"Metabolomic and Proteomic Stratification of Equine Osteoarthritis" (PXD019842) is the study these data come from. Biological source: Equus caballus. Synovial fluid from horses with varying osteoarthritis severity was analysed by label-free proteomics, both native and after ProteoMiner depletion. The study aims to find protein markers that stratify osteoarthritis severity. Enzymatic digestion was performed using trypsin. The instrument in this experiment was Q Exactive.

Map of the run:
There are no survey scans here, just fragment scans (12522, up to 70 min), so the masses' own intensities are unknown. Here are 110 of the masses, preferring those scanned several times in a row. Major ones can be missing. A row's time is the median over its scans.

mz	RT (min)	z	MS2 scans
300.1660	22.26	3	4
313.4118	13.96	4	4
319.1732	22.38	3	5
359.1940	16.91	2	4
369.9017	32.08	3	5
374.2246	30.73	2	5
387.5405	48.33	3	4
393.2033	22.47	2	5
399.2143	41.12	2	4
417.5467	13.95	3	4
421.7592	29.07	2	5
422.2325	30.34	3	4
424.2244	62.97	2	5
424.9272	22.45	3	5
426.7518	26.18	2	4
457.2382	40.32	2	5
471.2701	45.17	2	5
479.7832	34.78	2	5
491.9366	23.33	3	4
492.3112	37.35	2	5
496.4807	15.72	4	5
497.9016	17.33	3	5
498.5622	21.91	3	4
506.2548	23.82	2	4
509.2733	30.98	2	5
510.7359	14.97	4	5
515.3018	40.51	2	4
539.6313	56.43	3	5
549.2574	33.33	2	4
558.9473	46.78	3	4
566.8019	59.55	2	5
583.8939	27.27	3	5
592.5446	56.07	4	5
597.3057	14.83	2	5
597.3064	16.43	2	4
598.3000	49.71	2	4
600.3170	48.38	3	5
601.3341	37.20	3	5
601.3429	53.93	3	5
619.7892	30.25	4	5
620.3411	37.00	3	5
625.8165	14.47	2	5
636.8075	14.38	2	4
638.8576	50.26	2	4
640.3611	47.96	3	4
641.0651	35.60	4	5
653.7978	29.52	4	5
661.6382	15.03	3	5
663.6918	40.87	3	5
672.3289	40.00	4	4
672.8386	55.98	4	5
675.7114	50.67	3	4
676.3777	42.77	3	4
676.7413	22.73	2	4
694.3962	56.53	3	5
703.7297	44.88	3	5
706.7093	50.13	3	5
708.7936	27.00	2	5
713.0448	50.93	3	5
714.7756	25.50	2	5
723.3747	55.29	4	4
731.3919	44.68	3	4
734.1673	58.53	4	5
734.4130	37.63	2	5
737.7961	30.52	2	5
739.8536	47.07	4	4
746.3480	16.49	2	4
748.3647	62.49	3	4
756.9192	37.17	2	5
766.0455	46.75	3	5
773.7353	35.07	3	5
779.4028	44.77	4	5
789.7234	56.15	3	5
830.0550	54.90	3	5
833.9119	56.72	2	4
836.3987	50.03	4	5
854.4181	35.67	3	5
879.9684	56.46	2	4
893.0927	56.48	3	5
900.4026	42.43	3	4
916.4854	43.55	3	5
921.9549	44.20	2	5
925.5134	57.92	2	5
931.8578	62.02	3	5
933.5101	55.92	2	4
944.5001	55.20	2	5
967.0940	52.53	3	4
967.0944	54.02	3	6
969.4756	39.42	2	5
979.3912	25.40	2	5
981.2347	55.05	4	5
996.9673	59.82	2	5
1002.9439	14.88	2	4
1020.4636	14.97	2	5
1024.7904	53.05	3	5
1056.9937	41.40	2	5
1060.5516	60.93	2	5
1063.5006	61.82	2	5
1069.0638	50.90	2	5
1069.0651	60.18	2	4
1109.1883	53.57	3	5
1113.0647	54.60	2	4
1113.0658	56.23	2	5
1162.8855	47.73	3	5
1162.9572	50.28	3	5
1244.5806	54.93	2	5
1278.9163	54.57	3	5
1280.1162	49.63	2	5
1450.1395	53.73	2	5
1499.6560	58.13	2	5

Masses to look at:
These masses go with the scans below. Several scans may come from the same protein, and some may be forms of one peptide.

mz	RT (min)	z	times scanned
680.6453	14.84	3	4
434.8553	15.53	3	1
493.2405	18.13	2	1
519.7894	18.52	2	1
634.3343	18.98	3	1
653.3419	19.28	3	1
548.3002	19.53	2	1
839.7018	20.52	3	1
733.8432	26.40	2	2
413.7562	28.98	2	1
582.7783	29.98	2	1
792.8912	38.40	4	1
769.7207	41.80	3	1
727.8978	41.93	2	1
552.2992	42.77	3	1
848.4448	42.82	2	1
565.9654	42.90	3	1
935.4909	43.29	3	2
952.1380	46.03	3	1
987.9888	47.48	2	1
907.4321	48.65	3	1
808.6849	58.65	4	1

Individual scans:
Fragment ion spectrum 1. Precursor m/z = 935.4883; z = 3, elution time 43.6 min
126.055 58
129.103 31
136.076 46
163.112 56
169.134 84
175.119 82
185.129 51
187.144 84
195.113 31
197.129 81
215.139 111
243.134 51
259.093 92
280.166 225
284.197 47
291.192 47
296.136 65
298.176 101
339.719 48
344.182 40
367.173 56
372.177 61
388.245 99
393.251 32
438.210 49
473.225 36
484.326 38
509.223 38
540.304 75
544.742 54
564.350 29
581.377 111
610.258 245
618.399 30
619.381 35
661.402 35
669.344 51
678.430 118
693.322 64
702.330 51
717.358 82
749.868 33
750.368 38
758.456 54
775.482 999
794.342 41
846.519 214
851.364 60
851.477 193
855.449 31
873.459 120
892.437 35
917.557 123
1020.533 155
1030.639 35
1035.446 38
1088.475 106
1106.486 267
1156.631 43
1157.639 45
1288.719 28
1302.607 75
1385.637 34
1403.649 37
Marked peaks:
175.119 → y(1)+ +R
484.326 → y(4)+ +PVL
581.377 → y(5)+ +P
291.192 → y(5)++
678.430 → y(6)+ +P
339.719 → y(6)++
775.482 → y(7)+ +P
388.245 → y(7)++
846.519 → y(8)+ +A
917.557 → y(9)+ +A
1030.639 → y(10)+ +L
1288.719 → y(12)+ +EE
296.136 → b(2)+ +TH(+57.02)
367.173 → b(3)+ +A
438.210 → b(4)+ +A
610.258 → b(6)+ +GD
794.342 → b(8)+ +PS
851.364 → b(9)+ +G
1035.446 → b(11)+ +PS
1106.486 → b(12)+ +A
1302.607 → b(14)+ +PV
1403.649 → b(15)+ +T
702.330 → b(15)++
564.350 → y(5)-NH3+
661.402 → y(6)-NH3+
758.456 → y(7)-NH3+
509.223 → b(11)-H2O++
1088.475 → b(12)-H2O+
544.742 → b(12)-H2O++
1385.637 → b(15)-H2O+
693.322 → b(15)-H2O++
749.868 → b(16)-H2O++
169.134 → internal-PV-CO
185.129 → internal-LA
187.144 → internal-TI-CO
195.113 → internal-PP
197.129 → internal-PV
215.139 → internal-TI
243.134 → internal-IE
259.093 → internal-EE
280.166 → internal-PVT-H2O
298.176 → internal-PVT
344.182 → internal-TIE
372.177 → internal-IEE
473.225 → internal-TIEE
540.304 → internal-PVTIE
669.344 → internal-PVTIEE
750.368 → b(16)-H2O++ iso1
Possible identities:
  TH(+57.02)AAGDPSGPSAPVTIEELAAPPPPVLR	40%
  (+57.02)-THAAGDPSGPSAPVTIEELAAPPPPVLR	30%
Positional isomers that this scan does not fully resolve.

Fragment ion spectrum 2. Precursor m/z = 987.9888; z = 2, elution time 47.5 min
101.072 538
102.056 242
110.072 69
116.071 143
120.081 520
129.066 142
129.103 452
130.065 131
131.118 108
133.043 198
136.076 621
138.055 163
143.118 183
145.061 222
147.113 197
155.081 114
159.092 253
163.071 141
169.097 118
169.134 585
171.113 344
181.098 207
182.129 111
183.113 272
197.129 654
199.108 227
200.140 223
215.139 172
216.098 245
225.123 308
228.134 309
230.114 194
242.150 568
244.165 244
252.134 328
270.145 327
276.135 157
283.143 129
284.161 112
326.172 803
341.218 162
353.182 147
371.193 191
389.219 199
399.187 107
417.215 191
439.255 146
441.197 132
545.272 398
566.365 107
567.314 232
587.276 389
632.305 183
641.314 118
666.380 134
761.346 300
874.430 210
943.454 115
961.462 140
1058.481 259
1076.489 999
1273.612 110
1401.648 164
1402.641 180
Marked peaks:
163.071 → y(2)+ +GS
199.108 → b(2)+ +PT
270.145 → b(3)+ +A
417.215 → b(4)+ +F
545.272 → b(5)+ +Q
632.305 → b(6)+ +S
761.346 → b(7)+ +E
874.430 → b(8)+ +L
961.462 → b(9)+ +S
1076.489 → b(10)+ +D
1401.648 → b(13)+ +PVE
145.061 → y(2)-H2O+
216.098 → y(3)-H2O+
181.098 → b(2)-H2O+
252.134 → b(3)-H2O+
943.454 → b(9)-H2O+
1058.481 → b(10)-H2O+
171.113 → a(2)+
242.150 → a(3)+
389.219 → a(4)+
228.134 → internal-VAG
326.172 → internal-PVE
341.218 → internal-LQV
353.182 → internal-ELQ-H2O
371.193 → internal-ELQ
399.187 → internal-SDPV
439.255 → internal-PVEL
441.197 → internal-DPVE
567.314 → internal-PVELQ
666.380 → internal-PVELQV
101.072 → imm(Q)
102.056 → imm(E)
120.081 → imm(F)
1402.641 → b(13)+ iso1
Possible identities:
  PTAFQSELSDPVELQVAGS	99%

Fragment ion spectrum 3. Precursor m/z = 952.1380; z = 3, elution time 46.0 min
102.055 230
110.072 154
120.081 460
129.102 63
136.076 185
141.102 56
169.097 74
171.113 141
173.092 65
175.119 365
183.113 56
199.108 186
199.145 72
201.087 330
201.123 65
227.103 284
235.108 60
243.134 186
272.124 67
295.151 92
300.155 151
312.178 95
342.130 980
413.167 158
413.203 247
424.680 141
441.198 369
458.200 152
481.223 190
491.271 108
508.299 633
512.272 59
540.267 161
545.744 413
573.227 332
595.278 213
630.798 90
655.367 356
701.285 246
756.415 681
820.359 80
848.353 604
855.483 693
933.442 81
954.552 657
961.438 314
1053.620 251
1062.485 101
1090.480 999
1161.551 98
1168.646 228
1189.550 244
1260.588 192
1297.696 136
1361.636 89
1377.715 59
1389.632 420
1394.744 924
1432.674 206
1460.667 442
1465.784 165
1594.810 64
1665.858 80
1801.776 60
Marked peaks:
175.119 → y(1)+ +R
312.178 → y(2)+ +H
508.299 → y(4)+ +PV
655.367 → y(5)+ +F
756.415 → y(6)+ +T
855.483 → y(7)+ +V
954.552 → y(8)+ +V
1053.620 → y(9)+ +V
1168.646 → y(10)+ +D
1297.696 → y(11)+ +E
1394.744 → y(12)+ +P
1465.784 → y(13)+ +A
1594.810 → y(14)+ +E
1665.858 → y(15)+ +A
458.200 → b(4)+
573.227 → b(5)+ +D
701.285 → b(6)+ +Q
848.353 → b(7)+ +F
424.680 → b(7)++
961.438 → b(8)+ +L
481.223 → b(8)++
1090.480 → b(9)+ +E
545.744 → b(9)++
1189.550 → b(10)+ +V
595.278 → b(10)++
1260.588 → b(11)+ +A
630.798 → b(11)++
1389.632 → b(12)+ +E
1460.667 → b(13)+ +A
1801.776 → b(16)+ +PED
295.151 → y(2)-NH3+
491.271 → y(4)-NH3+
1377.715 → y(12)-NH3+
820.359 → a(7)+
933.442 → a(8)+
1062.485 → a(9)+
1161.551 → a(10)+
1361.636 → a(12)+
1432.674 → a(13)+
141.102 → internal-AP-CO
169.097 → internal-AP
171.113 → internal-VA
173.092 → internal-AE-CO
183.113 → internal-VT-H2O
199.108 → internal-PE-CO
199.145 → internal-VV
201.087 → internal-AE
201.123 → internal-VT
227.103 → internal-PE
243.134 → internal-LE
272.124 → internal-AEA
300.155 → internal-EVA
342.130 → internal-PED
413.167 → internal-APED
441.198 → internal-PEDV
540.267 → internal-PEDVV
102.055 → imm(E)
110.072 → imm(H)
120.081 → imm(F)
Possible identities:
  REGDDQFLEVAEAPEDVVVTFPVHR	99%

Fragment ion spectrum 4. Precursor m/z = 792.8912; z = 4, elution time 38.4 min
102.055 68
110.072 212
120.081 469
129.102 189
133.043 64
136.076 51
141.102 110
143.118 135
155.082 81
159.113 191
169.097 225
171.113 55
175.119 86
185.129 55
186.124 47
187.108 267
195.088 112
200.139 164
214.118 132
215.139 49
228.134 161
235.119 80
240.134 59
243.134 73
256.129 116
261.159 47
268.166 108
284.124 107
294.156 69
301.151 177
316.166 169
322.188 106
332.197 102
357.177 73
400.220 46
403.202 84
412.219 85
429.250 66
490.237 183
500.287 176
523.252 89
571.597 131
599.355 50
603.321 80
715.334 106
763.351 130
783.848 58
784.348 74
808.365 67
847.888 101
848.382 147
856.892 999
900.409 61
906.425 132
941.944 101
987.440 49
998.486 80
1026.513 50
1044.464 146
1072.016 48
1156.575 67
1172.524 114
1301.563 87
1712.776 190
Marked peaks:
175.119 → y(1)+ +R
403.202 → y(4)+ +GNG
490.237 → y(5)+ +S
603.321 → y(6)+ +I
763.351 → y(7)+ +C(+57.02)
900.409 → y(8)+ +H
987.440 → y(9)+ +S
1044.464 → y(10)+ +G
1172.524 → y(11)+ +Q
1301.563 → y(12)+ +E
715.334 → y(13)++ +K
808.365 → y(15)++ +GE
1712.776 → y(16)+ +P
856.892 → y(16)++
571.597 → y(16)+++
906.425 → y(17)++ +V
941.944 → y(18)++ +A
998.486 → y(19)++ +L
1072.016 → y(20)++ +F
187.108 → b(2)+ +VS
400.220 → b(4)+ +VN
1026.513 → b(10)+
847.888 → y(16)-H2O++
848.382 → y(16)-NH3++
169.097 → b(2)-H2O+
268.166 → b(3)-H2O+
159.113 → a(2)+
143.118 → internal-AV-CO
155.082 → internal-PG
171.113 → internal-AV
185.129 → internal-LA
186.124 → internal-VN-CO
200.139 → internal-NL-CO
214.118 → internal-VN
215.139 → internal-LE-CO
228.134 → internal-NL
243.134 → internal-LE
256.129 → internal-SPA
261.159 → internal-FL
284.124 → internal-PGE
301.151 → internal-SVN
316.166 → internal-PAF
332.197 → internal-AFL
357.177 → internal-NLE
412.219 → internal-PGEK
429.250 → internal-PAFL
500.287 → internal-PAFLA
599.355 → internal-PAFLAV
102.055 → imm(E)
110.072 → imm(H)
120.081 → imm(F)
133.043 → imm(C(cam))
Possible identities:
  VSVNLEESPAFLAVPGEKEQGSHC(+57.02)ISGNGR	99%

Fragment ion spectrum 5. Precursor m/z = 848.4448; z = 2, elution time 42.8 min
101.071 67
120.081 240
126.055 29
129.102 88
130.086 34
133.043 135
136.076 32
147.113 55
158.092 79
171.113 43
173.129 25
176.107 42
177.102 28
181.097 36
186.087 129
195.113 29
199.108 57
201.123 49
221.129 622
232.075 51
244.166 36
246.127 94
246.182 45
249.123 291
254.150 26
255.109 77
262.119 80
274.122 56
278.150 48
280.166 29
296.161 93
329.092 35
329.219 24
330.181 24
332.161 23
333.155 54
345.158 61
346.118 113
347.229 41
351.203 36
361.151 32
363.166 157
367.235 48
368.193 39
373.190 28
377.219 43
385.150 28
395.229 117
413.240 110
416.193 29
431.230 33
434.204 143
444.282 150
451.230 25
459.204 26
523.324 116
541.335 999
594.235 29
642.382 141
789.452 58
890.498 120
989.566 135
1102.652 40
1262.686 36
Marked peaks:
147.113 → y(1)+ +K
246.182 → y(2)+ +V
347.229 → y(3)+ +T
444.282 → y(4)+ +P
541.335 → y(5)+ +P
642.382 → y(6)+ +T
789.452 → y(7)+ +F
395.229 → y(7)++
890.498 → y(8)+ +T
989.566 → y(9)+ +V
1102.652 → y(10)+ +I
1262.686 → y(11)+ +C(+57.02)
249.123 → b(2)+ +TF
363.166 → b(3)+ +N
434.204 → b(4)+ +A
594.235 → b(5)+ +C(+57.02)
129.102 → y(1)-H2O+
130.086 → y(1)-NH3+
329.219 → y(3)-H2O+
523.324 → y(5)-H2O+
345.158 → b(3)-H2O+
416.193 → b(4)-H2O+
221.129 → a(2)+
158.092 → internal-NA-CO
171.113 → internal-TP-CO
173.129 → internal-VT-CO
181.097 → internal-TP-H2O
186.087 → internal-NA
195.113 → internal-PP
199.108 → internal-TP
201.123 → internal-VT
232.075 → internal-AC(+57.02)
246.127 → internal-C(+57.02)I-CO
262.119 → internal-FN
274.122 → internal-C(+57.02)I
278.150 → internal-TPP-H2O
296.161 → internal-TPP
333.155 → internal-FNA
346.118 → internal-NAC(+57.02)
373.190 → internal-C(+57.02)IV
459.204 → internal-NAC(+57.02)I
120.081 → imm(F)
133.043 → imm(C(cam))
Possible identities:
  TFNAC(+57.02)IVTFTPPTVK	99%

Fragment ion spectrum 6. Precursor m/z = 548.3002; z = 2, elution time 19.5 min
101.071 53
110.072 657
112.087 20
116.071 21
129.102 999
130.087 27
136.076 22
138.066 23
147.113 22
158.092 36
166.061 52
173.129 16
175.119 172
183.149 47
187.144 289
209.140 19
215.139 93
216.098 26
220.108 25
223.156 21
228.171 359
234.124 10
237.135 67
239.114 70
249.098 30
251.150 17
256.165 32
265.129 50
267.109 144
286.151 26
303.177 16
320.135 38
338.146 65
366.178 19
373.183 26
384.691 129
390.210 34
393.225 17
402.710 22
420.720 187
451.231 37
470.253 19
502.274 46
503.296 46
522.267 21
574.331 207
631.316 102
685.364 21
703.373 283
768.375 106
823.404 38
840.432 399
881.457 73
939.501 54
Marked peaks:
175.119 → y(1)+ +R
303.177 → y(2)+ +Q
390.210 → y(3)+ +S
503.296 → y(4)+ +L
574.331 → y(5)+ +A
703.373 → y(6)+ +E
840.432 → y(7)+ +H
420.720 → y(7)++
939.501 → y(8)+ +V
470.253 → y(8)++
256.165 → b(2)+ +(+57.02)-VV
393.225 → b(3)+ +H
522.267 → b(4)+ +E
158.092 → y(1)-NH3+
286.151 → y(2)-NH3+
373.183 → y(3)-NH3+
685.364 → y(6)-H2O+
823.404 → y(7)-NH3+
129.102 → a(1)+
228.171 → a(2)+
209.140 → internal-VH-CO
216.098 → internal-SQ
237.135 → internal-VH
239.114 → internal-HE-CO
249.098 → internal-HE-H2O
267.109 → internal-HE
320.135 → internal-HEA-H2O
338.146 → internal-HEA
366.178 → internal-VHE
451.231 → internal-HEAL
101.071 → imm(Q)
110.072 → imm(H)
112.087 → imm(R-NH3)
Possible identities:
  (+57.02)-VVHEALSQR	85%

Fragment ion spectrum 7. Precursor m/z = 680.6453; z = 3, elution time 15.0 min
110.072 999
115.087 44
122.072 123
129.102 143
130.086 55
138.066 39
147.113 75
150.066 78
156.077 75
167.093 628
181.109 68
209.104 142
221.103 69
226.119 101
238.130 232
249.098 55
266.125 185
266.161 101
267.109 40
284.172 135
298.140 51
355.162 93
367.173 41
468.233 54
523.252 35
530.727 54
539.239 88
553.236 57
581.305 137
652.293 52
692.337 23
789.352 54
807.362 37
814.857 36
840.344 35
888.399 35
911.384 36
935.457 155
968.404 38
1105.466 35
Marked peaks:
147.113 → y(1)+ +K
284.172 → y(2)+ +H
581.305 → y(5)+ +PAE
935.457 → y(8)+ +PQE
468.233 → y(8)++
266.125 → b(2)+ +H(+57.02)A
367.173 → b(3)+ +T
968.404 → b(8)+
1105.466 → b(9)+ +H
553.236 → b(9)++
129.102 → y(1)-H2O+
130.086 → y(1)-NH3+
266.161 → y(2)-H2O+
692.337 → y(6)-H2O+
167.093 → a(1)+
238.130 → a(2)+
226.119 → internal-PQ
249.098 → internal-EH-H2O
267.109 → internal-EH
298.140 → internal-EPA
355.162 → internal-PQE
523.252 → internal-PQEPA
652.293 → internal-PQEPAE
110.072 → imm(H)
Possible identities:
  H(+57.02)ATKDDNEHPQEPAEHK	20%
  (+57.02)-HATKDDNEHPQEPAEHK	10%
Positional isomers that this scan does not fully resolve.

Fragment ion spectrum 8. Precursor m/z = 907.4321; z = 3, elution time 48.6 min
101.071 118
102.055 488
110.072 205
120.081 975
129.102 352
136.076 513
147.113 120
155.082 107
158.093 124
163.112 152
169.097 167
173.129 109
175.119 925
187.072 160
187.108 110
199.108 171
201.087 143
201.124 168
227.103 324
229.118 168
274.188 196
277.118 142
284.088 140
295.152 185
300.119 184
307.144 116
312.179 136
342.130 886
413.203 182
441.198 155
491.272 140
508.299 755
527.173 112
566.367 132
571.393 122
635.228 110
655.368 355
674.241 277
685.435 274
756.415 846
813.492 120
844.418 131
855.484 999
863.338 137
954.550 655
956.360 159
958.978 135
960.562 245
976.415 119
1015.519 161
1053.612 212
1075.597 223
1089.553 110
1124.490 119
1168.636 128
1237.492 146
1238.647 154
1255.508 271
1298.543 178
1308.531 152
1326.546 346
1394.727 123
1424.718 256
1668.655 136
Against scan 3, the neutral mass is about 134.12 Da lighter. Shared peaks include scan 3's y(2)+, y(4)+, y(5)+, y(6)+, y(7)+, y(8)+, y(9)+ and y(10)+. Moved by the same mass: scan 3's b(9)+ to 956.360 (b(8)+ here), b(12)+ to 1255.508 (b(11)+ here), b(13)+ to 1326.546 (b(12)+ here).
Marked peaks:
175.119 → y(1)+ +R
312.179 → y(2)+ +H
508.299 → y(4)+ +PV
655.368 → y(5)+ +F
756.415 → y(6)+ +T
855.484 → y(7)+ +V
954.550 → y(8)+ +V
1053.612 → y(9)+ +V
1168.636 → y(10)+ +D
187.072 → b(2)+ +EG
956.360 → b(8)+
1255.508 → b(11)+ +VAE
1326.546 → b(12)+ +A
158.093 → y(1)-NH3+
295.152 → y(2)-NH3+
491.272 → y(4)-NH3+
1237.492 → b(11)-H2O+
1308.531 → b(12)-H2O+
102.055 → a(1)+
1298.543 → a(12)+
169.097 → internal-AP
173.129 → internal-VT-CO
199.108 → internal-PE-CO
201.087 → internal-AE
201.124 → internal-VT
227.103 → internal-PE
229.118 → internal-EV
342.130 → internal-PED
441.198 → internal-PEDV
101.071 → imm(Q)
110.072 → imm(H)
120.081 → imm(F)
Possible identities:
  EGDDQFLEVAEAPEDVVVTFPVHR with a sodium ion in place of a proton (+21.982 Da); the site is not settled	90%

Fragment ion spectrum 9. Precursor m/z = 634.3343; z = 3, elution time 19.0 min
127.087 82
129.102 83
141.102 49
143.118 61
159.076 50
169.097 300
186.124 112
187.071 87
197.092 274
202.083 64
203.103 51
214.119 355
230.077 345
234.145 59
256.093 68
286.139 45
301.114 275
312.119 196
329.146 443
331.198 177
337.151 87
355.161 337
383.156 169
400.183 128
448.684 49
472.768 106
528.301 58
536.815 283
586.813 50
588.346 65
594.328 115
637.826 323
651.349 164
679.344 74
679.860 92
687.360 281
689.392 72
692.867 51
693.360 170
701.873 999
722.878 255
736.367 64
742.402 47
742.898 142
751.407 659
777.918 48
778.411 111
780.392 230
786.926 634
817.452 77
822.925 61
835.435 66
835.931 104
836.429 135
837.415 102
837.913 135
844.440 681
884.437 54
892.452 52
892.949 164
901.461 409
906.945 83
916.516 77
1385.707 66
Marked peaks:
234.145 → y(2)+ +SK
331.198 → y(3)+ +P
588.346 → y(5)+ +TR
689.392 → y(6)+ +T
817.452 → y(7)+ +Q
916.516 → y(8)+ +V
536.815 → y(9)++ +R
594.328 → y(10)++ +D
651.349 → y(11)++ +N
701.873 → y(12)++ +T
751.407 → y(13)++ +V
786.926 → y(14)++ +A
844.440 → y(15)++ +D
901.461 → y(16)++ +N
214.119 → b(2)+ +VN
329.146 → b(3)+ +D
400.183 → b(4)+ +A
129.102 → y(1)-H2O+
528.301 → y(9)-NH3++
1385.707 → y(12)-NH3+
692.867 → y(12)-H2O++
693.360 → y(12)-NH3++
742.402 → y(13)-H2O++
742.898 → y(13)-NH3++
777.918 → y(14)-H2O++
778.411 → y(14)-NH3++
835.435 → y(15)-H2O++
835.931 → y(15)-NH3++
892.452 → y(16)-H2O++
892.949 → y(16)-NH3++
197.092 → b(2)-NH3+
312.119 → b(3)-NH3+
383.156 → b(4)-NH3+
186.124 → a(2)+
159.076 → internal-DA-CO
187.071 → internal-DA
202.083 → internal-ND-CO
203.103 → internal-TT
230.077 → internal-ND
286.139 → internal-DAV
301.114 → internal-NDA
836.429 → y(15)-NH3++ iso1
Possible identities:
  VNDAVTNDRVQTTRPSK	99%

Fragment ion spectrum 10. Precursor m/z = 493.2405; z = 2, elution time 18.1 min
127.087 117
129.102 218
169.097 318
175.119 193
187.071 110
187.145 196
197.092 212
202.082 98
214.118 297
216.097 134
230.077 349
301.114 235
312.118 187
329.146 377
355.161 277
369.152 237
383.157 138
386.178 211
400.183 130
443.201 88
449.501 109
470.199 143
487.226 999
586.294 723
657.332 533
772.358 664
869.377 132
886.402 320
Relative to scan 9, the neutral mass is about 915.51 Da lighter. The peaks in common include scan 9's b(2)+, b(3)+ and b(4)+.
Marked peaks:
175.119 → y(1)+ +R
386.178 → y(3)+ +ND(-18.01)
487.226 → y(4)+ +T
586.294 → y(5)+ +V
657.332 → y(6)+ +A
772.358 → y(7)+ +D
886.402 → y(8)+ +N
214.118 → b(2)+ +VN
329.146 → b(3)+ +D
400.183 → b(4)+ +A
369.152 → y(3)-NH3+
470.199 → y(4)-NH3+
869.377 → y(8)-NH3+
197.092 → b(2)-NH3+
312.118 → b(3)-NH3+
383.157 → b(4)-NH3+
187.071 → internal-DA
202.082 → internal-ND-CO
216.097 → internal-TN
230.077 → internal-ND
301.114 → internal-NDA
Possible identities:
  VNDAVTND(-18.01)R	85%

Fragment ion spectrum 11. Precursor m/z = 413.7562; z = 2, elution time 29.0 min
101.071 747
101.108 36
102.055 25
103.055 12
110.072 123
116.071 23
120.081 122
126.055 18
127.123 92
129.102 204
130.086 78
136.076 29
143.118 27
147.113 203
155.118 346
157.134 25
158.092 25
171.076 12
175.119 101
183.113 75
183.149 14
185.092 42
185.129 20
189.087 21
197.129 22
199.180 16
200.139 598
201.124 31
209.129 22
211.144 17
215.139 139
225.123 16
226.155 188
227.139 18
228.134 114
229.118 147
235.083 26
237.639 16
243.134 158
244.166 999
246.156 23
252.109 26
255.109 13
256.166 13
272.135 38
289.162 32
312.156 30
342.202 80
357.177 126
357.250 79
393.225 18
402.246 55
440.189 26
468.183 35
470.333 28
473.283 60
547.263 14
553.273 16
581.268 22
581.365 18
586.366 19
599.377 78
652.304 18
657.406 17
Marked peaks:
147.113 → y(1)+ +K
244.166 → y(2)+ +P
357.250 → y(3)+ +I
470.333 → y(4)+ +I
599.377 → y(5)+ +E
228.134 → b(2)+ +(+57.02)-AV
357.177 → b(3)+ +E
129.102 → y(1)-H2O+
130.086 → y(1)-NH3+
226.155 → y(2)-H2O+
227.139 → y(2)-NH3+
581.365 → y(5)-H2O+
101.071 → a(1)+
200.139 → a(2)+
183.149 → internal-IP-CO
201.124 → internal-VE-CO
211.144 → internal-IP
215.139 → internal-EI-CO
225.123 → internal-EI-H2O
229.118 → internal-VE
243.134 → internal-EI
342.202 → internal-VEI
101.108 → imm(K)
102.055 → imm(E)
Possible identities:
  (+57.02)-AVEIIPK	75%

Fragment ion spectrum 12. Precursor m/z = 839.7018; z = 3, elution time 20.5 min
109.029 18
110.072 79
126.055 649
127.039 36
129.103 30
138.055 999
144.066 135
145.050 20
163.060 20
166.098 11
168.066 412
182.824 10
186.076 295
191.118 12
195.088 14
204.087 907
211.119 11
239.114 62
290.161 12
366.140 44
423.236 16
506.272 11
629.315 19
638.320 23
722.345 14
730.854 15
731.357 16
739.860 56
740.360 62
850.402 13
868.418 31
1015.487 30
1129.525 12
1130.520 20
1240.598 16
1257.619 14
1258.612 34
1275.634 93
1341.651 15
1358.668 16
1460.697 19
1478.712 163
Marked peaks:
239.114 → b(2)+ +HT
423.236 → b(4)+ +LA
740.360 → b(7)+ +TSE
868.418 → b(8)+ +Q
1015.487 → b(9)+ +F
1129.525 → b(10)+ +N
129.103 → y(1)-H2O+
506.272 → b(5)-H2O+
722.345 → b(7)-H2O+
850.402 → b(8)-H2O+
211.119 → a(2)+
138.055 → oxonium HexNAc fragment
144.066 → oxonium HexNAc fragment
168.066 → oxonium HexNAc-2H2O
186.076 → oxonium HexNAc-H2O
204.087 → oxonium HexNAc
366.140 → oxonium HexHexNAc
638.320 → Y0++
739.860 → Y1++
1275.634 → Y0+
1478.712 → Y1+
110.072 → imm(H)
Possible identities:
  HTLATSEQFNK, glycosylated (about 1241 Da of glycan, composition uncertain)	90%

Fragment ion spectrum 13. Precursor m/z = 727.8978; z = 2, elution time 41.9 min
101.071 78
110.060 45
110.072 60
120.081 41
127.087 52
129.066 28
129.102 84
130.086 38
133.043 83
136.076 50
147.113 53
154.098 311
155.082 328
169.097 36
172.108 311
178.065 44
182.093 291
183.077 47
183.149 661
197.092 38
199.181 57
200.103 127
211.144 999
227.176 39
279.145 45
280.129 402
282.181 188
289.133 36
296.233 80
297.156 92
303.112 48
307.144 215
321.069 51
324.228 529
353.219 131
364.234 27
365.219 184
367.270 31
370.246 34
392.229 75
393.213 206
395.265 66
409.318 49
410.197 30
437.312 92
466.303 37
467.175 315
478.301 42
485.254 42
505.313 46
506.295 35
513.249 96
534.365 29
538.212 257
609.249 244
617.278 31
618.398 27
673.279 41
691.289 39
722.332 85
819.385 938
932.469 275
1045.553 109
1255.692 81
Marked peaks:
147.113 → y(1)+ +K
307.144 → y(2)+ +C(+57.02)
467.175 → y(3)+ +C(+57.02)
538.212 → y(4)+ +A
609.249 → y(5)+ +A
722.332 → y(6)+ +L
819.385 → y(7)+ +P
410.197 → y(7)++
932.469 → y(8)+ +L
1045.553 → y(9)+ +I
1255.692 → y(11)+ +PL
200.103 → b(2)+ +QA
297.156 → b(3)+ +P
129.102 → y(1)-H2O+
130.086 → y(1)-NH3+
289.133 → y(2)-H2O+
182.093 → b(2)-H2O+
183.077 → b(2)-NH3+
279.145 → b(3)-H2O+
280.129 → b(3)-NH3+
392.229 → b(4)-H2O+
393.213 → b(4)-NH3+
505.313 → b(5)-H2O+
506.295 → b(5)-NH3+
618.398 → b(6)-H2O+
101.071 → a(1)+
172.108 → a(2)+
169.097 → internal-AP
183.149 → internal-PL-CO
199.181 → internal-LI-CO
211.144 → internal-PL
227.176 → internal-LI
282.181 → internal-APL
303.112 → internal-AAC(+57.02)
321.069 → internal-C(+57.02)C(+57.02)
324.228 → internal-PLI
353.219 → internal-PLAA
395.265 → internal-APLI
437.312 → internal-PLIL
513.249 → internal-PLAAC(+57.02)
534.365 → internal-PLILP
673.279 → internal-PLAAC(+57.02)C(+57.02)
133.043 → imm(C(cam))
Possible identities:
  QAPLILPLAAC(+57.02)C(+57.02)K	99%

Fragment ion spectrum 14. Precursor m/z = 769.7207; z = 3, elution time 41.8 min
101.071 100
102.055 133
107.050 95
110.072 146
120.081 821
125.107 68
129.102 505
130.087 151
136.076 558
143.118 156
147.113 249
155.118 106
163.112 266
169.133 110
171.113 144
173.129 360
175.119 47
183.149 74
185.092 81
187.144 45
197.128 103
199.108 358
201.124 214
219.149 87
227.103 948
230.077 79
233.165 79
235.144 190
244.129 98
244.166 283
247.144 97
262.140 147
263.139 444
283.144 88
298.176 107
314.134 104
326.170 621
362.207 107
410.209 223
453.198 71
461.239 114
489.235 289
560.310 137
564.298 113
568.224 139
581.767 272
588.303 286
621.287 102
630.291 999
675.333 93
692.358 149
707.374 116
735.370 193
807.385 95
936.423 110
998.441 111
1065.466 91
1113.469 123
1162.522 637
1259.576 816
Marked peaks:
147.113 → y(1)+ +K
262.140 → y(2)+ +D
564.298 → y(5)+ +SSK
692.358 → y(6)+ +Q
807.385 → y(7)+ +D
936.423 → y(8)+ +E
1065.466 → y(9)+ +E
1162.522 → y(10)+ +P
581.767 → y(10)++
1259.576 → y(11)+ +P
630.291 → y(11)++
201.124 → b(2)+ +LS
298.176 → b(3)+ +P
129.102 → y(1)-H2O+
130.087 → y(1)-NH3+
244.129 → y(2)-H2O+
675.333 → y(6)-NH3+
621.287 → y(11)-H2O++
173.129 → a(2)+
185.092 → internal-SP
199.108 → internal-PE-CO
219.149 → internal-VF-CO
227.103 → internal-PE
235.144 → internal-VY-CO
247.144 → internal-VF
263.139 → internal-VY
314.134 → internal-SPE
326.170 → internal-PEV
362.207 → internal-VYV
410.209 → internal-YVF
453.198 → internal-PPEE
489.235 → internal-PEVY
568.224 → internal-PPEED
588.303 → internal-PEVYV
735.370 → internal-PEVYVF
101.071 → imm(Q)
102.055 → imm(E)
120.081 → imm(F)
136.076 → imm(Y)
Possible identities:
  LSPEVYVFLPPEEDQSSKDK	99%

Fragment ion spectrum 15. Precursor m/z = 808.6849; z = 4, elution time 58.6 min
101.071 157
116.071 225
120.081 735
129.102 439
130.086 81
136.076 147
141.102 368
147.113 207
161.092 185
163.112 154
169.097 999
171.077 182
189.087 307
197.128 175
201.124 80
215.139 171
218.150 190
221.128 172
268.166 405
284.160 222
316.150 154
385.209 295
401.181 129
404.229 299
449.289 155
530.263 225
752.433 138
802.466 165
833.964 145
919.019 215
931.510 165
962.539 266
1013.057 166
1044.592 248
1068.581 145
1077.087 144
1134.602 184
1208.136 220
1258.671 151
Marked peaks:
147.113 → y(1)+ +K
218.150 → y(2)+ +A
404.229 → y(3)+ +W
752.433 → y(14)++
833.964 → y(15)++ +Y
919.019 → y(17)++ +GL
962.539 → y(18)++ +S
1013.057 → y(19)++ +T
1077.087 → y(20)++ +Q
1134.602 → y(21)++ +D
1208.136 → y(22)++ +F
189.087 → b(2)+ +ST
129.102 → y(1)-H2O+
130.086 → y(1)-NH3+
201.124 → y(2)-NH3+
1068.581 → y(20)-NH3++
171.077 → b(2)-H2O+
284.160 → b(3)-H2O+
385.209 → b(4)-H2O+
161.092 → a(2)+
141.102 → internal-PA-CO
169.097 → internal-PA
197.128 → internal-TI-H2O
215.139 → internal-TI
268.166 → internal-PAV
530.263 → internal-PAVFD
101.071 → imm(Q)
120.081 → imm(F)
136.076 → imm(Y)
Possible identities:
  STITFPAVFDQTSGLYTTISRVVASGKWAK	90%

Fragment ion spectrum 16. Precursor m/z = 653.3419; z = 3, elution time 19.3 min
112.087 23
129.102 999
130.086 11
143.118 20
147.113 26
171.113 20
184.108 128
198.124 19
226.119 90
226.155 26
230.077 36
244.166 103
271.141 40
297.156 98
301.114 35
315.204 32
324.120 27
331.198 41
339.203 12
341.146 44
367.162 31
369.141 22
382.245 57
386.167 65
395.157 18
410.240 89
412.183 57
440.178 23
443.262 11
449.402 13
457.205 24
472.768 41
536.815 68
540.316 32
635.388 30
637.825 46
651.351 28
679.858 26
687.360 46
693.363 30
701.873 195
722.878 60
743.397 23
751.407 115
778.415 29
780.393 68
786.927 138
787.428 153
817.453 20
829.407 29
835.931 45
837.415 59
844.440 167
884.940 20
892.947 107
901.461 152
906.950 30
Relative to scan 9, the neutral mass is about 57.02 Da heavier. The peaks in common include that scan's y(7)+, y(9)++, y(11)++, y(12)++, y(13)++, y(14)++, y(15)++ and y(16)++. Shifted by that mass: that scan's b(2)+ to 271.141, b(3)+ to 386.167, b(4)+ to 457.205.
Marked peaks:
147.113 → y(1)+ +K
331.198 → y(3)+ +PS
817.453 → y(7)+
536.815 → y(9)++ +RV
651.351 → y(11)++ +ND
701.873 → y(12)++ +T
751.407 → y(13)++ +V
786.927 → y(14)++ +A
844.440 → y(15)++ +D
901.461 → y(16)++ +N
271.141 → b(2)+ +(+57.02)-VN
386.167 → b(3)+ +D
457.205 → b(4)+ +A
130.086 → y(1)-NH3+
693.363 → y(12)-NH3++
778.415 → y(14)-NH3++
835.931 → y(15)-NH3++
892.947 → y(16)-NH3++
369.141 → b(3)-NH3+
440.178 → b(4)-NH3+
129.102 → a(1)+
143.118 → internal-AV-CO
171.113 → internal-AV
230.077 → internal-ND
301.114 → internal-NDA
112.087 → imm(R-NH3)
787.428 → y(14)++ iso1
Possible identities:
  (+57.02)-VNDAVTNDRVQTTRPSK	80%

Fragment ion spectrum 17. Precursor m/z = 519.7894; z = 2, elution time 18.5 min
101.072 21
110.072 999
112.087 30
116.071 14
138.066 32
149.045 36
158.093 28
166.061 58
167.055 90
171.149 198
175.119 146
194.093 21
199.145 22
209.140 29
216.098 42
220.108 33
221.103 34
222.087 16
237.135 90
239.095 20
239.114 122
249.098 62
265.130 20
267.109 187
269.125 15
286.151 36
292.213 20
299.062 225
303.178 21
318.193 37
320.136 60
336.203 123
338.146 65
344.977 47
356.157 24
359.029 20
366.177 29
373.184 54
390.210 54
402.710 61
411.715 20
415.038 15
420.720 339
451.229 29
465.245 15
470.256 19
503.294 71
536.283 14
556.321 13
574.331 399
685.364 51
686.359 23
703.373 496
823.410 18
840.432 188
Compared with scan 6, this peptide measures about 57.02 Da lighter. Recurring here: that scan's y(2)+, y(3)+, y(4)+, y(5)+, y(6)+, y(7)+, y(7)++ and y(8)++. Moved by the same mass: that scan's b(2)+ to 199.145, b(3)+ to 336.203, b(4)+ to 465.245.
Marked peaks:
175.119 → y(1)+ +R
303.178 → y(2)+ +Q
390.210 → y(3)+ +S
503.294 → y(4)+ +L
574.331 → y(5)+ +A
703.373 → y(6)+ +E
840.432 → y(7)+ +H
420.720 → y(7)++
470.256 → y(8)++ +V
199.145 → b(2)+ +VV
336.203 → b(3)+ +H
465.245 → b(4)+ +E
536.283 → b(5)+ +A
158.093 → y(1)-NH3+
286.151 → y(2)-NH3+
373.184 → y(3)-NH3+
556.321 → y(5)-H2O+
685.364 → y(6)-H2O+
823.410 → y(7)-NH3+
411.715 → y(7)-H2O++
318.193 → b(3)-H2O+
171.149 → a(2)+
209.140 → internal-VH-CO
216.098 → internal-SQ
237.135 → internal-VH
239.114 → internal-HE-CO
249.098 → internal-HE-H2O
267.109 → internal-HE
320.136 → internal-HEA-H2O
338.146 → internal-HEA
366.177 → internal-VHE
451.229 → internal-HEAL
101.072 → imm(Q)
110.072 → imm(H)
112.087 → imm(R-NH3)
Possible identities:
  VVHEALSQR	99%

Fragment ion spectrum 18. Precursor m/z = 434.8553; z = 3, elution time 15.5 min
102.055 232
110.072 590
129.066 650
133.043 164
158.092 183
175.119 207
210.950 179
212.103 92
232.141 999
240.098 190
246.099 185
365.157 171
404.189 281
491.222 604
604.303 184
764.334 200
Marked peaks:
175.119 → y(1)+ +R
232.141 → y(2)+ +G
404.189 → y(4)+ +GN(+0.98)
491.222 → y(5)+ +S
604.303 → y(6)+ +I
764.334 → y(7)+ +C(+57.02)
158.092 → y(1)-NH3+
240.098 → b(2)-H2O+
102.055 → a(1)+
110.072 → imm(H)
133.043 → imm(C(cam))
Possible identities:
  EQGSHC(+57.02)ISGN(+0.98)GR	99%

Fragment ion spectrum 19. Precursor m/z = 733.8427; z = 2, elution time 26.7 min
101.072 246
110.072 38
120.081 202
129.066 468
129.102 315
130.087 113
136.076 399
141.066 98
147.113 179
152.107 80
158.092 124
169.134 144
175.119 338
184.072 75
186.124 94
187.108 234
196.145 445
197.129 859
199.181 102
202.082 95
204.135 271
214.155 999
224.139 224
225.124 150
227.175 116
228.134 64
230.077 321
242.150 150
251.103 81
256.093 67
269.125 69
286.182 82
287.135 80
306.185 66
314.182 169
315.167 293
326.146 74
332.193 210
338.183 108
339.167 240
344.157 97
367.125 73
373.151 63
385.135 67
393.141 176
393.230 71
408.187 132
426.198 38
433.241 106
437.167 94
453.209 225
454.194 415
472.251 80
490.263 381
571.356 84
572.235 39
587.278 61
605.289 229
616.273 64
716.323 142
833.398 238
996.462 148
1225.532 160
Marked peaks:
147.113 → y(1)+ +K
204.135 → y(2)+ +G
332.193 → y(3)+ +Q
433.241 → y(4)+ +T
490.263 → y(5)+ +G
605.289 → y(6)+ +N(+0.98)
833.398 → y(8)+ +VE
996.462 → y(9)+ +Y
1225.532 → y(11)+ +ND
242.150 → b(2)+ +QI
129.102 → y(1)-H2O+
130.087 → y(1)-NH3+
186.124 → y(2)-H2O+
187.108 → y(2)-NH3+
314.182 → y(3)-H2O+
315.167 → y(3)-NH3+
472.251 → y(5)-H2O+
587.278 → y(6)-H2O+
224.139 → b(2)-H2O+
225.124 → b(2)-NH3+
338.183 → b(3)-H2O+
339.167 → b(3)-NH3+
453.209 → b(4)-H2O+
454.194 → b(4)-NH3+
616.273 → b(5)-H2O+
716.323 → b(6)-NH3+
101.072 → a(1)+
214.155 → a(2)+
202.082 → internal-ND-CO
228.134 → internal-IN
230.077 → internal-ND
269.125 → internal-GTQ-H2O
287.135 → internal-GTQ
344.157 → internal-GTQG
393.141 → internal-NDY
136.076 → imm(Y)
Possible identities:
  QINDYVEN(+0.98)GTQGK	99%

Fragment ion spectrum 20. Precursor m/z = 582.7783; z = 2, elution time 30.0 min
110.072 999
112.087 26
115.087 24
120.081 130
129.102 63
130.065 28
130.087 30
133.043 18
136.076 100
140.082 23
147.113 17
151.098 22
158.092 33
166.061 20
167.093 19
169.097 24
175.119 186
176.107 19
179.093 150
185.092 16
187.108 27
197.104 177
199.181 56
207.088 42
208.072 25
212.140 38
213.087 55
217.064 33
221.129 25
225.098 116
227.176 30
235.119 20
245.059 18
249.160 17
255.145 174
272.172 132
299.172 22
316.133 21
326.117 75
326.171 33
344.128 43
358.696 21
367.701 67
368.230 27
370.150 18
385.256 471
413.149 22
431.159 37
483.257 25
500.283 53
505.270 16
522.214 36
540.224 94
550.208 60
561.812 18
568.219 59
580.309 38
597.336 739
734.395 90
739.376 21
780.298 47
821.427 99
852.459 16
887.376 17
Marked peaks:
175.119 → y(1)+ +R
272.172 → y(2)+ +P
385.256 → y(3)+ +L
500.283 → y(4)+ +D
597.336 → y(5)+ +P
299.172 → y(5)++
734.395 → y(6)+ +H
367.701 → y(6)++
821.427 → y(7)+ +S
245.059 → b(2)+ +C(+39.99)T
344.128 → b(3)+ +V
431.159 → b(4)+ +S
568.219 → b(5)+ +H
780.298 → b(7)+ +PD
158.092 → y(1)-NH3+
255.145 → y(2)-NH3+
368.230 → y(3)-NH3+
483.257 → y(4)-NH3+
580.309 → y(5)-NH3+
358.696 → y(6)-H2O++
326.117 → b(3)-H2O+
413.149 → b(4)-H2O+
550.208 → b(5)-H2O+
217.064 → a(2)+
316.133 → a(3)+
540.224 → a(5)+
169.097 → internal-VS-H2O
185.092 → internal-PD-CO
187.108 → internal-VS
197.104 → internal-SH-CO
207.088 → internal-SH-H2O
213.087 → internal-PD
225.098 → internal-SH
235.119 → internal-HP
326.171 → internal-PDL
110.072 → imm(H)
112.087 → imm(R-NH3)
Possible identities:
  C(+39.99)TVSHPDLPR	75%

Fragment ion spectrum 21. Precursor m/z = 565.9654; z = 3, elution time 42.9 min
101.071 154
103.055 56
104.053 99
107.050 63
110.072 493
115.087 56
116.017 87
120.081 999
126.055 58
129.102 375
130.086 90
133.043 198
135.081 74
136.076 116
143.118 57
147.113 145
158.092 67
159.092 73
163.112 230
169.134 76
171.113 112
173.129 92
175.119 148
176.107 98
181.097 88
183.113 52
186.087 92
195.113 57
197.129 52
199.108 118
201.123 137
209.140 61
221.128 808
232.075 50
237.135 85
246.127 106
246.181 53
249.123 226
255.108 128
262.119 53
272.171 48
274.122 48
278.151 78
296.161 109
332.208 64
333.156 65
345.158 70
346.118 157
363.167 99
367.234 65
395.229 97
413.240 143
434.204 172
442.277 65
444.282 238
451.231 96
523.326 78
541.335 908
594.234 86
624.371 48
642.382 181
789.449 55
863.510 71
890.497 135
The same neutral mass as scan 5, at another charge and at about the same time. Shared peaks include scan 5's y(1)+, y(2)+, y(4)+, y(5)+, y(6)+, y(7)+, y(7)++ and y(8)+.
Marked peaks:
147.113 → y(1)+ +K
246.181 → y(2)+ +V
444.282 → y(4)+ +PT
541.335 → y(5)+ +P
642.382 → y(6)+ +T
789.449 → y(7)+ +F
395.229 → y(7)++
890.497 → y(8)+ +T
249.123 → b(2)+ +TF
363.167 → b(3)+ +N
434.204 → b(4)+ +A
594.234 → b(5)+ +C(+57.02)
129.102 → y(1)-H2O+
130.086 → y(1)-NH3+
523.326 → y(5)-H2O+
624.371 → y(6)-H2O+
345.158 → b(3)-H2O+
221.128 → a(2)+
158.092 → internal-NA-CO
171.113 → internal-TP-CO
173.129 → internal-VT-CO
181.097 → internal-TP-H2O
183.113 → internal-VT-H2O
186.087 → internal-NA
195.113 → internal-PP
199.108 → internal-TP
201.123 → internal-VT
232.075 → internal-AC(+57.02)
246.127 → internal-C(+57.02)I-CO
262.119 → internal-FN
274.122 → internal-C(+57.02)I
278.151 → internal-TPP-H2O
296.161 → internal-TPP
333.156 → internal-FNA
346.118 → internal-NAC(+57.02)
120.081 → imm(F)
133.043 → imm(C(cam))
Possible identities:
  TFNAC(+57.02)IVTFTPPTVK	99%

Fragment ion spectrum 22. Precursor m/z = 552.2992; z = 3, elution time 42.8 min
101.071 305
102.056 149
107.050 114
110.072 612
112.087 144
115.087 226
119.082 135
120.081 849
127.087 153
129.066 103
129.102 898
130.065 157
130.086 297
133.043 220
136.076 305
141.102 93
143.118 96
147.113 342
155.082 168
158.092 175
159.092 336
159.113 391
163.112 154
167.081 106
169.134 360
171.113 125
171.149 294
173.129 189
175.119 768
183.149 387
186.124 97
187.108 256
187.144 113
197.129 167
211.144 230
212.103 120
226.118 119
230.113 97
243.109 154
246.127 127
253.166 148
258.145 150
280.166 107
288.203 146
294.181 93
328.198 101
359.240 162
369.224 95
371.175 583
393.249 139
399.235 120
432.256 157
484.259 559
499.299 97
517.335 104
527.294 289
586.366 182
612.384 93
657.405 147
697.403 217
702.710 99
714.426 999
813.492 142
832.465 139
Marked peaks:
175.119 → y(1)+ +R
288.203 → y(2)+ +L
359.240 → y(3)+ +A
586.366 → y(5)+ +NL
657.405 → y(6)+ +A
714.426 → y(7)+ +G
813.492 → y(8)+ +V
211.144 → b(2)+ +PI
371.175 → b(3)+ +C(+57.02)
484.259 → b(4)+ +L
158.092 → y(1)-NH3+
697.403 → y(7)-NH3+
183.149 → a(2)+
243.109 → internal-GAN
258.145 → internal-TVG
112.087 → imm(R-NH3)
133.043 → imm(C(cam))
Possible identities:
  PIC(+57.02)LPC(+57.02)TVGANLALR	99%

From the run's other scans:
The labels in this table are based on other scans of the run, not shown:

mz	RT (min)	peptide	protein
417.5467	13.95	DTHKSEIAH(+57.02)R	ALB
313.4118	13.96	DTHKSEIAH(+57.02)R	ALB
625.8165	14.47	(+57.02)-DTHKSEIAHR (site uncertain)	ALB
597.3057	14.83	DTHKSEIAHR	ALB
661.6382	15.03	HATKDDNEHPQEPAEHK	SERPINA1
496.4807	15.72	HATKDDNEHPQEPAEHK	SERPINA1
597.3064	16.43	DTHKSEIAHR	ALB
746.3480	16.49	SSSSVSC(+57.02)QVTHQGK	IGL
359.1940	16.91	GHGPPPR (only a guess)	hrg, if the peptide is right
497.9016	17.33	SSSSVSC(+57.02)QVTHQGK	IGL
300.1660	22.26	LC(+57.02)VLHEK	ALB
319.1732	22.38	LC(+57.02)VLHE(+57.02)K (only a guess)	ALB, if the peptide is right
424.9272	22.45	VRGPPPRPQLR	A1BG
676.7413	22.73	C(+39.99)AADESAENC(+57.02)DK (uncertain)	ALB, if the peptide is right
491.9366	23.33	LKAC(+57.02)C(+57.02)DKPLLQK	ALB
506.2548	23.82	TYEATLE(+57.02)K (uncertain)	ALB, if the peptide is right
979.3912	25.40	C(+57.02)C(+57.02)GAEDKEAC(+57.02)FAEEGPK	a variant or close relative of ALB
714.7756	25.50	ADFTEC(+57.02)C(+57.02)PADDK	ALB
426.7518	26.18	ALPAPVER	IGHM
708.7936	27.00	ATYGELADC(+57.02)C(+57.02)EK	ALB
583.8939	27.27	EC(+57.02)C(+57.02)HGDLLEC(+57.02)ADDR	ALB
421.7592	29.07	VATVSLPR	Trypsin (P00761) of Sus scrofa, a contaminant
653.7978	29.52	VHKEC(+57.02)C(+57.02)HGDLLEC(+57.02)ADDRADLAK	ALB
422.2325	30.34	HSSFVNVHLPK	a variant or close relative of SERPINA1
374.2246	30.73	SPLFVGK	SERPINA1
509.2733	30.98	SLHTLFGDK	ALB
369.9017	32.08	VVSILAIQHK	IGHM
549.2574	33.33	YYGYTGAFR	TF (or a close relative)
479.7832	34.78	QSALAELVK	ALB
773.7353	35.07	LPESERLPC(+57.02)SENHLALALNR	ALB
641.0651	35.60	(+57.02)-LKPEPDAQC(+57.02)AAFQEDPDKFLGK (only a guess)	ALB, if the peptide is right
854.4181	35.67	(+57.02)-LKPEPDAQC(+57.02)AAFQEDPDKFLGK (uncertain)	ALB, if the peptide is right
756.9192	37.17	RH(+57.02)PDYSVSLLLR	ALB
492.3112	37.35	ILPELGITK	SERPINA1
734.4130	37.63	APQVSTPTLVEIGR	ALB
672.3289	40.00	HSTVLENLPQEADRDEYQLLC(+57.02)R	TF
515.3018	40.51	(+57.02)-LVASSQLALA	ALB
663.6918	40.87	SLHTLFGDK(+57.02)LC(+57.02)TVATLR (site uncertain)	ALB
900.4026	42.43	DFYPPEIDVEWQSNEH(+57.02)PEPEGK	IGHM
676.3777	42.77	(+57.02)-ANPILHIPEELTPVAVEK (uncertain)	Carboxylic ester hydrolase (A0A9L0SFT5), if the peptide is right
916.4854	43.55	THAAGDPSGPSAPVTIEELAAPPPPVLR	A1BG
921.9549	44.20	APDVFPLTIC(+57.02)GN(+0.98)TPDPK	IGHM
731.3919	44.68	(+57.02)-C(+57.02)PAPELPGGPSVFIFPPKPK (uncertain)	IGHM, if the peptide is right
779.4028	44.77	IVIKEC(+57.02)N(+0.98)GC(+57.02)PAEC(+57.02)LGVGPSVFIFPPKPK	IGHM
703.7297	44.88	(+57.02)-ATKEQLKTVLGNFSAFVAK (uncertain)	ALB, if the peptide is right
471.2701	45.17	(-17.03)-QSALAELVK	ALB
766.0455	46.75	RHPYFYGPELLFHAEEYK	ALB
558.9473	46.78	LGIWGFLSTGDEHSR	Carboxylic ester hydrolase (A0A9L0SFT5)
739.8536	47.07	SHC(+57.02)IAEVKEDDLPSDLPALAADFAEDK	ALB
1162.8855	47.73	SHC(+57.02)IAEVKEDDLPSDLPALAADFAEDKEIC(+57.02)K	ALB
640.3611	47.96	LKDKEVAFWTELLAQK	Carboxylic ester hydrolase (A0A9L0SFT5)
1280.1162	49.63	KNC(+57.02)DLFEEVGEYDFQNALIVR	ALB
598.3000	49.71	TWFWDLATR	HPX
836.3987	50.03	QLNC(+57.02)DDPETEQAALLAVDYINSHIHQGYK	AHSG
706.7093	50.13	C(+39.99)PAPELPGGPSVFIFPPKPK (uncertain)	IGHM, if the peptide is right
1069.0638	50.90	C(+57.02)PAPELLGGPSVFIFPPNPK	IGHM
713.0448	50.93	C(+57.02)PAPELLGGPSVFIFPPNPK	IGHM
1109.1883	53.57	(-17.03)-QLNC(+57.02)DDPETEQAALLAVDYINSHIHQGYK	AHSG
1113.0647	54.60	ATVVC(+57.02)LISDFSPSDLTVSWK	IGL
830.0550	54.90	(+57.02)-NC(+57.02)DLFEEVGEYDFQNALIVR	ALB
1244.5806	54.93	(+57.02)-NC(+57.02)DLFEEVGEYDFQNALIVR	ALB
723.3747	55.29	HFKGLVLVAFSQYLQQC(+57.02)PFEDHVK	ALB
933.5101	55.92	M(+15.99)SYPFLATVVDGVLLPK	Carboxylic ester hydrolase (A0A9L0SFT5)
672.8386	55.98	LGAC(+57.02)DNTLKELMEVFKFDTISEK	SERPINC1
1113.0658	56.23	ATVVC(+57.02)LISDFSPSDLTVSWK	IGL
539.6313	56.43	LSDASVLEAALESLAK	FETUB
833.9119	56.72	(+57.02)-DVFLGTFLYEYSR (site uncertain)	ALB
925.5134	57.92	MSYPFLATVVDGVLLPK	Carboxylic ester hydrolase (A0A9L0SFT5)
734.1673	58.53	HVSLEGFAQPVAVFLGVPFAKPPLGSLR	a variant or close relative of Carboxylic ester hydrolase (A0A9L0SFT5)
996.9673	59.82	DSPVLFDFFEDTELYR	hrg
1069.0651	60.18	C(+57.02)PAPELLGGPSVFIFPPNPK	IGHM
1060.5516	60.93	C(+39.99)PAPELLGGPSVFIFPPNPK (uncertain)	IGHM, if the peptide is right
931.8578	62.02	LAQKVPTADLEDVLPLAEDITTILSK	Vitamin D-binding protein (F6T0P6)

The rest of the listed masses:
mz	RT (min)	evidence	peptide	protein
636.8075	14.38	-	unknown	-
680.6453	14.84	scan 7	H(+57.02)ATKDDNEHPQEPAEHK (only a guess)	SERPINA1, if the peptide is right
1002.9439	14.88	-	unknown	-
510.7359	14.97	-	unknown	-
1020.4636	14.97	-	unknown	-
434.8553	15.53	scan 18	EQGSHC(+57.02)ISGN(+0.98)GR	A2M
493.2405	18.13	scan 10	VNDAVTND(-18.01)R	IGL
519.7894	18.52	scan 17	VVHEALSQR	IGHE
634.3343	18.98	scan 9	VNDAVTNDRVQTTRPSK	IGL
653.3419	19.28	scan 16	(+57.02)-VNDAVTNDRVQTTRPSK (uncertain)	IGL, if the peptide is right
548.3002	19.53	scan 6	(+57.02)-VVHEALSQR	IGHE
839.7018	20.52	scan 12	HTLATSEQFNK carrying about 1241 Da of N-glycan of unsettled composition	IGHE
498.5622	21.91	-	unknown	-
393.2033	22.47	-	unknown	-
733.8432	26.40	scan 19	QINDYVEN(+0.98)GTQGK	a variant or close relative of SERPINA1
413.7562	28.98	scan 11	(+57.02)-AVEIIPK (uncertain)	GSN, if the peptide is right
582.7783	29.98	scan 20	C(+39.99)TVSHPDLPR (uncertain)	IGHE, if the peptide is right
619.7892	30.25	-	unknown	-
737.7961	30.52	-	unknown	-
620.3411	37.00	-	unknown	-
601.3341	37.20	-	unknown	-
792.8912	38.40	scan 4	VSVNLEESPAFLAVPGEKEQGSHC(+57.02)ISGNGR	A2M
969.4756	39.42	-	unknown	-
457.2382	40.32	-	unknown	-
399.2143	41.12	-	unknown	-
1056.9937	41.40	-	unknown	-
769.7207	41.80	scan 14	LSPEVYVFLPPEEDQSSKDK	IGHE
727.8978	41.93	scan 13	QAPLILPLAAC(+57.02)C(+57.02)K	IGHE
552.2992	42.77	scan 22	PIC(+57.02)LPC(+57.02)TVGANLALR	Complement C2 (A0A3Q2IDE0)
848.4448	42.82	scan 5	TFNAC(+57.02)IVTFTPPTVK	IGHE
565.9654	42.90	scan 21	TFNAC(+57.02)IVTFTPPTVK	IGHE
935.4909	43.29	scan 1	TH(+57.02)AAGDPSGPSAPVTIEELAAPPPPVLR (only a guess)	A1BG, if the peptide is right
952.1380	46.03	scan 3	REGDDQFLEVAEAPEDVVVTFPVHR	A1BG
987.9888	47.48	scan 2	PTAFQSELSDPVELQVAGS	A1BG
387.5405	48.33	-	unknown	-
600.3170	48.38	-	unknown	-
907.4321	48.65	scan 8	EGDDQFLEVAEAPEDVVVTFPVHR with a sodium ion in place of a proton (+21.982 Da); the site is not settled	A1BG
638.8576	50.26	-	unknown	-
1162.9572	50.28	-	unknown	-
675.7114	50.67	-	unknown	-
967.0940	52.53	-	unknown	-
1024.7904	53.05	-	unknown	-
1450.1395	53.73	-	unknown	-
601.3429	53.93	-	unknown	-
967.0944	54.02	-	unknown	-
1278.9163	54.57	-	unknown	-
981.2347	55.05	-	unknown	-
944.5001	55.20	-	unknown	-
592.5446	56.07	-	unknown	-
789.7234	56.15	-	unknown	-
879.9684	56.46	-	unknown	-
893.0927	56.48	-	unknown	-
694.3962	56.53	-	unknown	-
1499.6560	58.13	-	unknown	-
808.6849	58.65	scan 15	STITFPAVFDQTSGLYTTISRVVASGKWAK	IGHE
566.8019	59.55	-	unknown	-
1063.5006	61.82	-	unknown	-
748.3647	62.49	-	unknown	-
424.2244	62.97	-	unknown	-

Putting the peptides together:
- Scans 2, 3 and 8: 3 peptides of Alpha-1-B glycoprotein (A1BG, F6VJR6). These scans cover residues 155-179 and 488-506 of its 506 residues. Scan 1 may belong here too.
- Scans 4 and 18: 2 peptides of Alpha-2-macroglobulin (A2M, F6RI47). These scans cover residues 827-856 of its 1476 residues.
- Scans 5, 6, 12, 13, 14, 15, 17 and 21: 6 peptides of Immunoglobulin heavy constant epsilon (IGHE, A0A9L0S2W4). These scans cover residues 14-26, 59-88, 105-119, 270-280, 326-345 and 414-422 of its 504 residues. Scan 20 may belong here too.
- Scans 9 and 10: 2 peptides of Immmunoglobulin lambda light chain variable region (IGL, A0A0A1E933). These scans cover residues 172-188 of its 223 residues. Scan 16 may belong here too.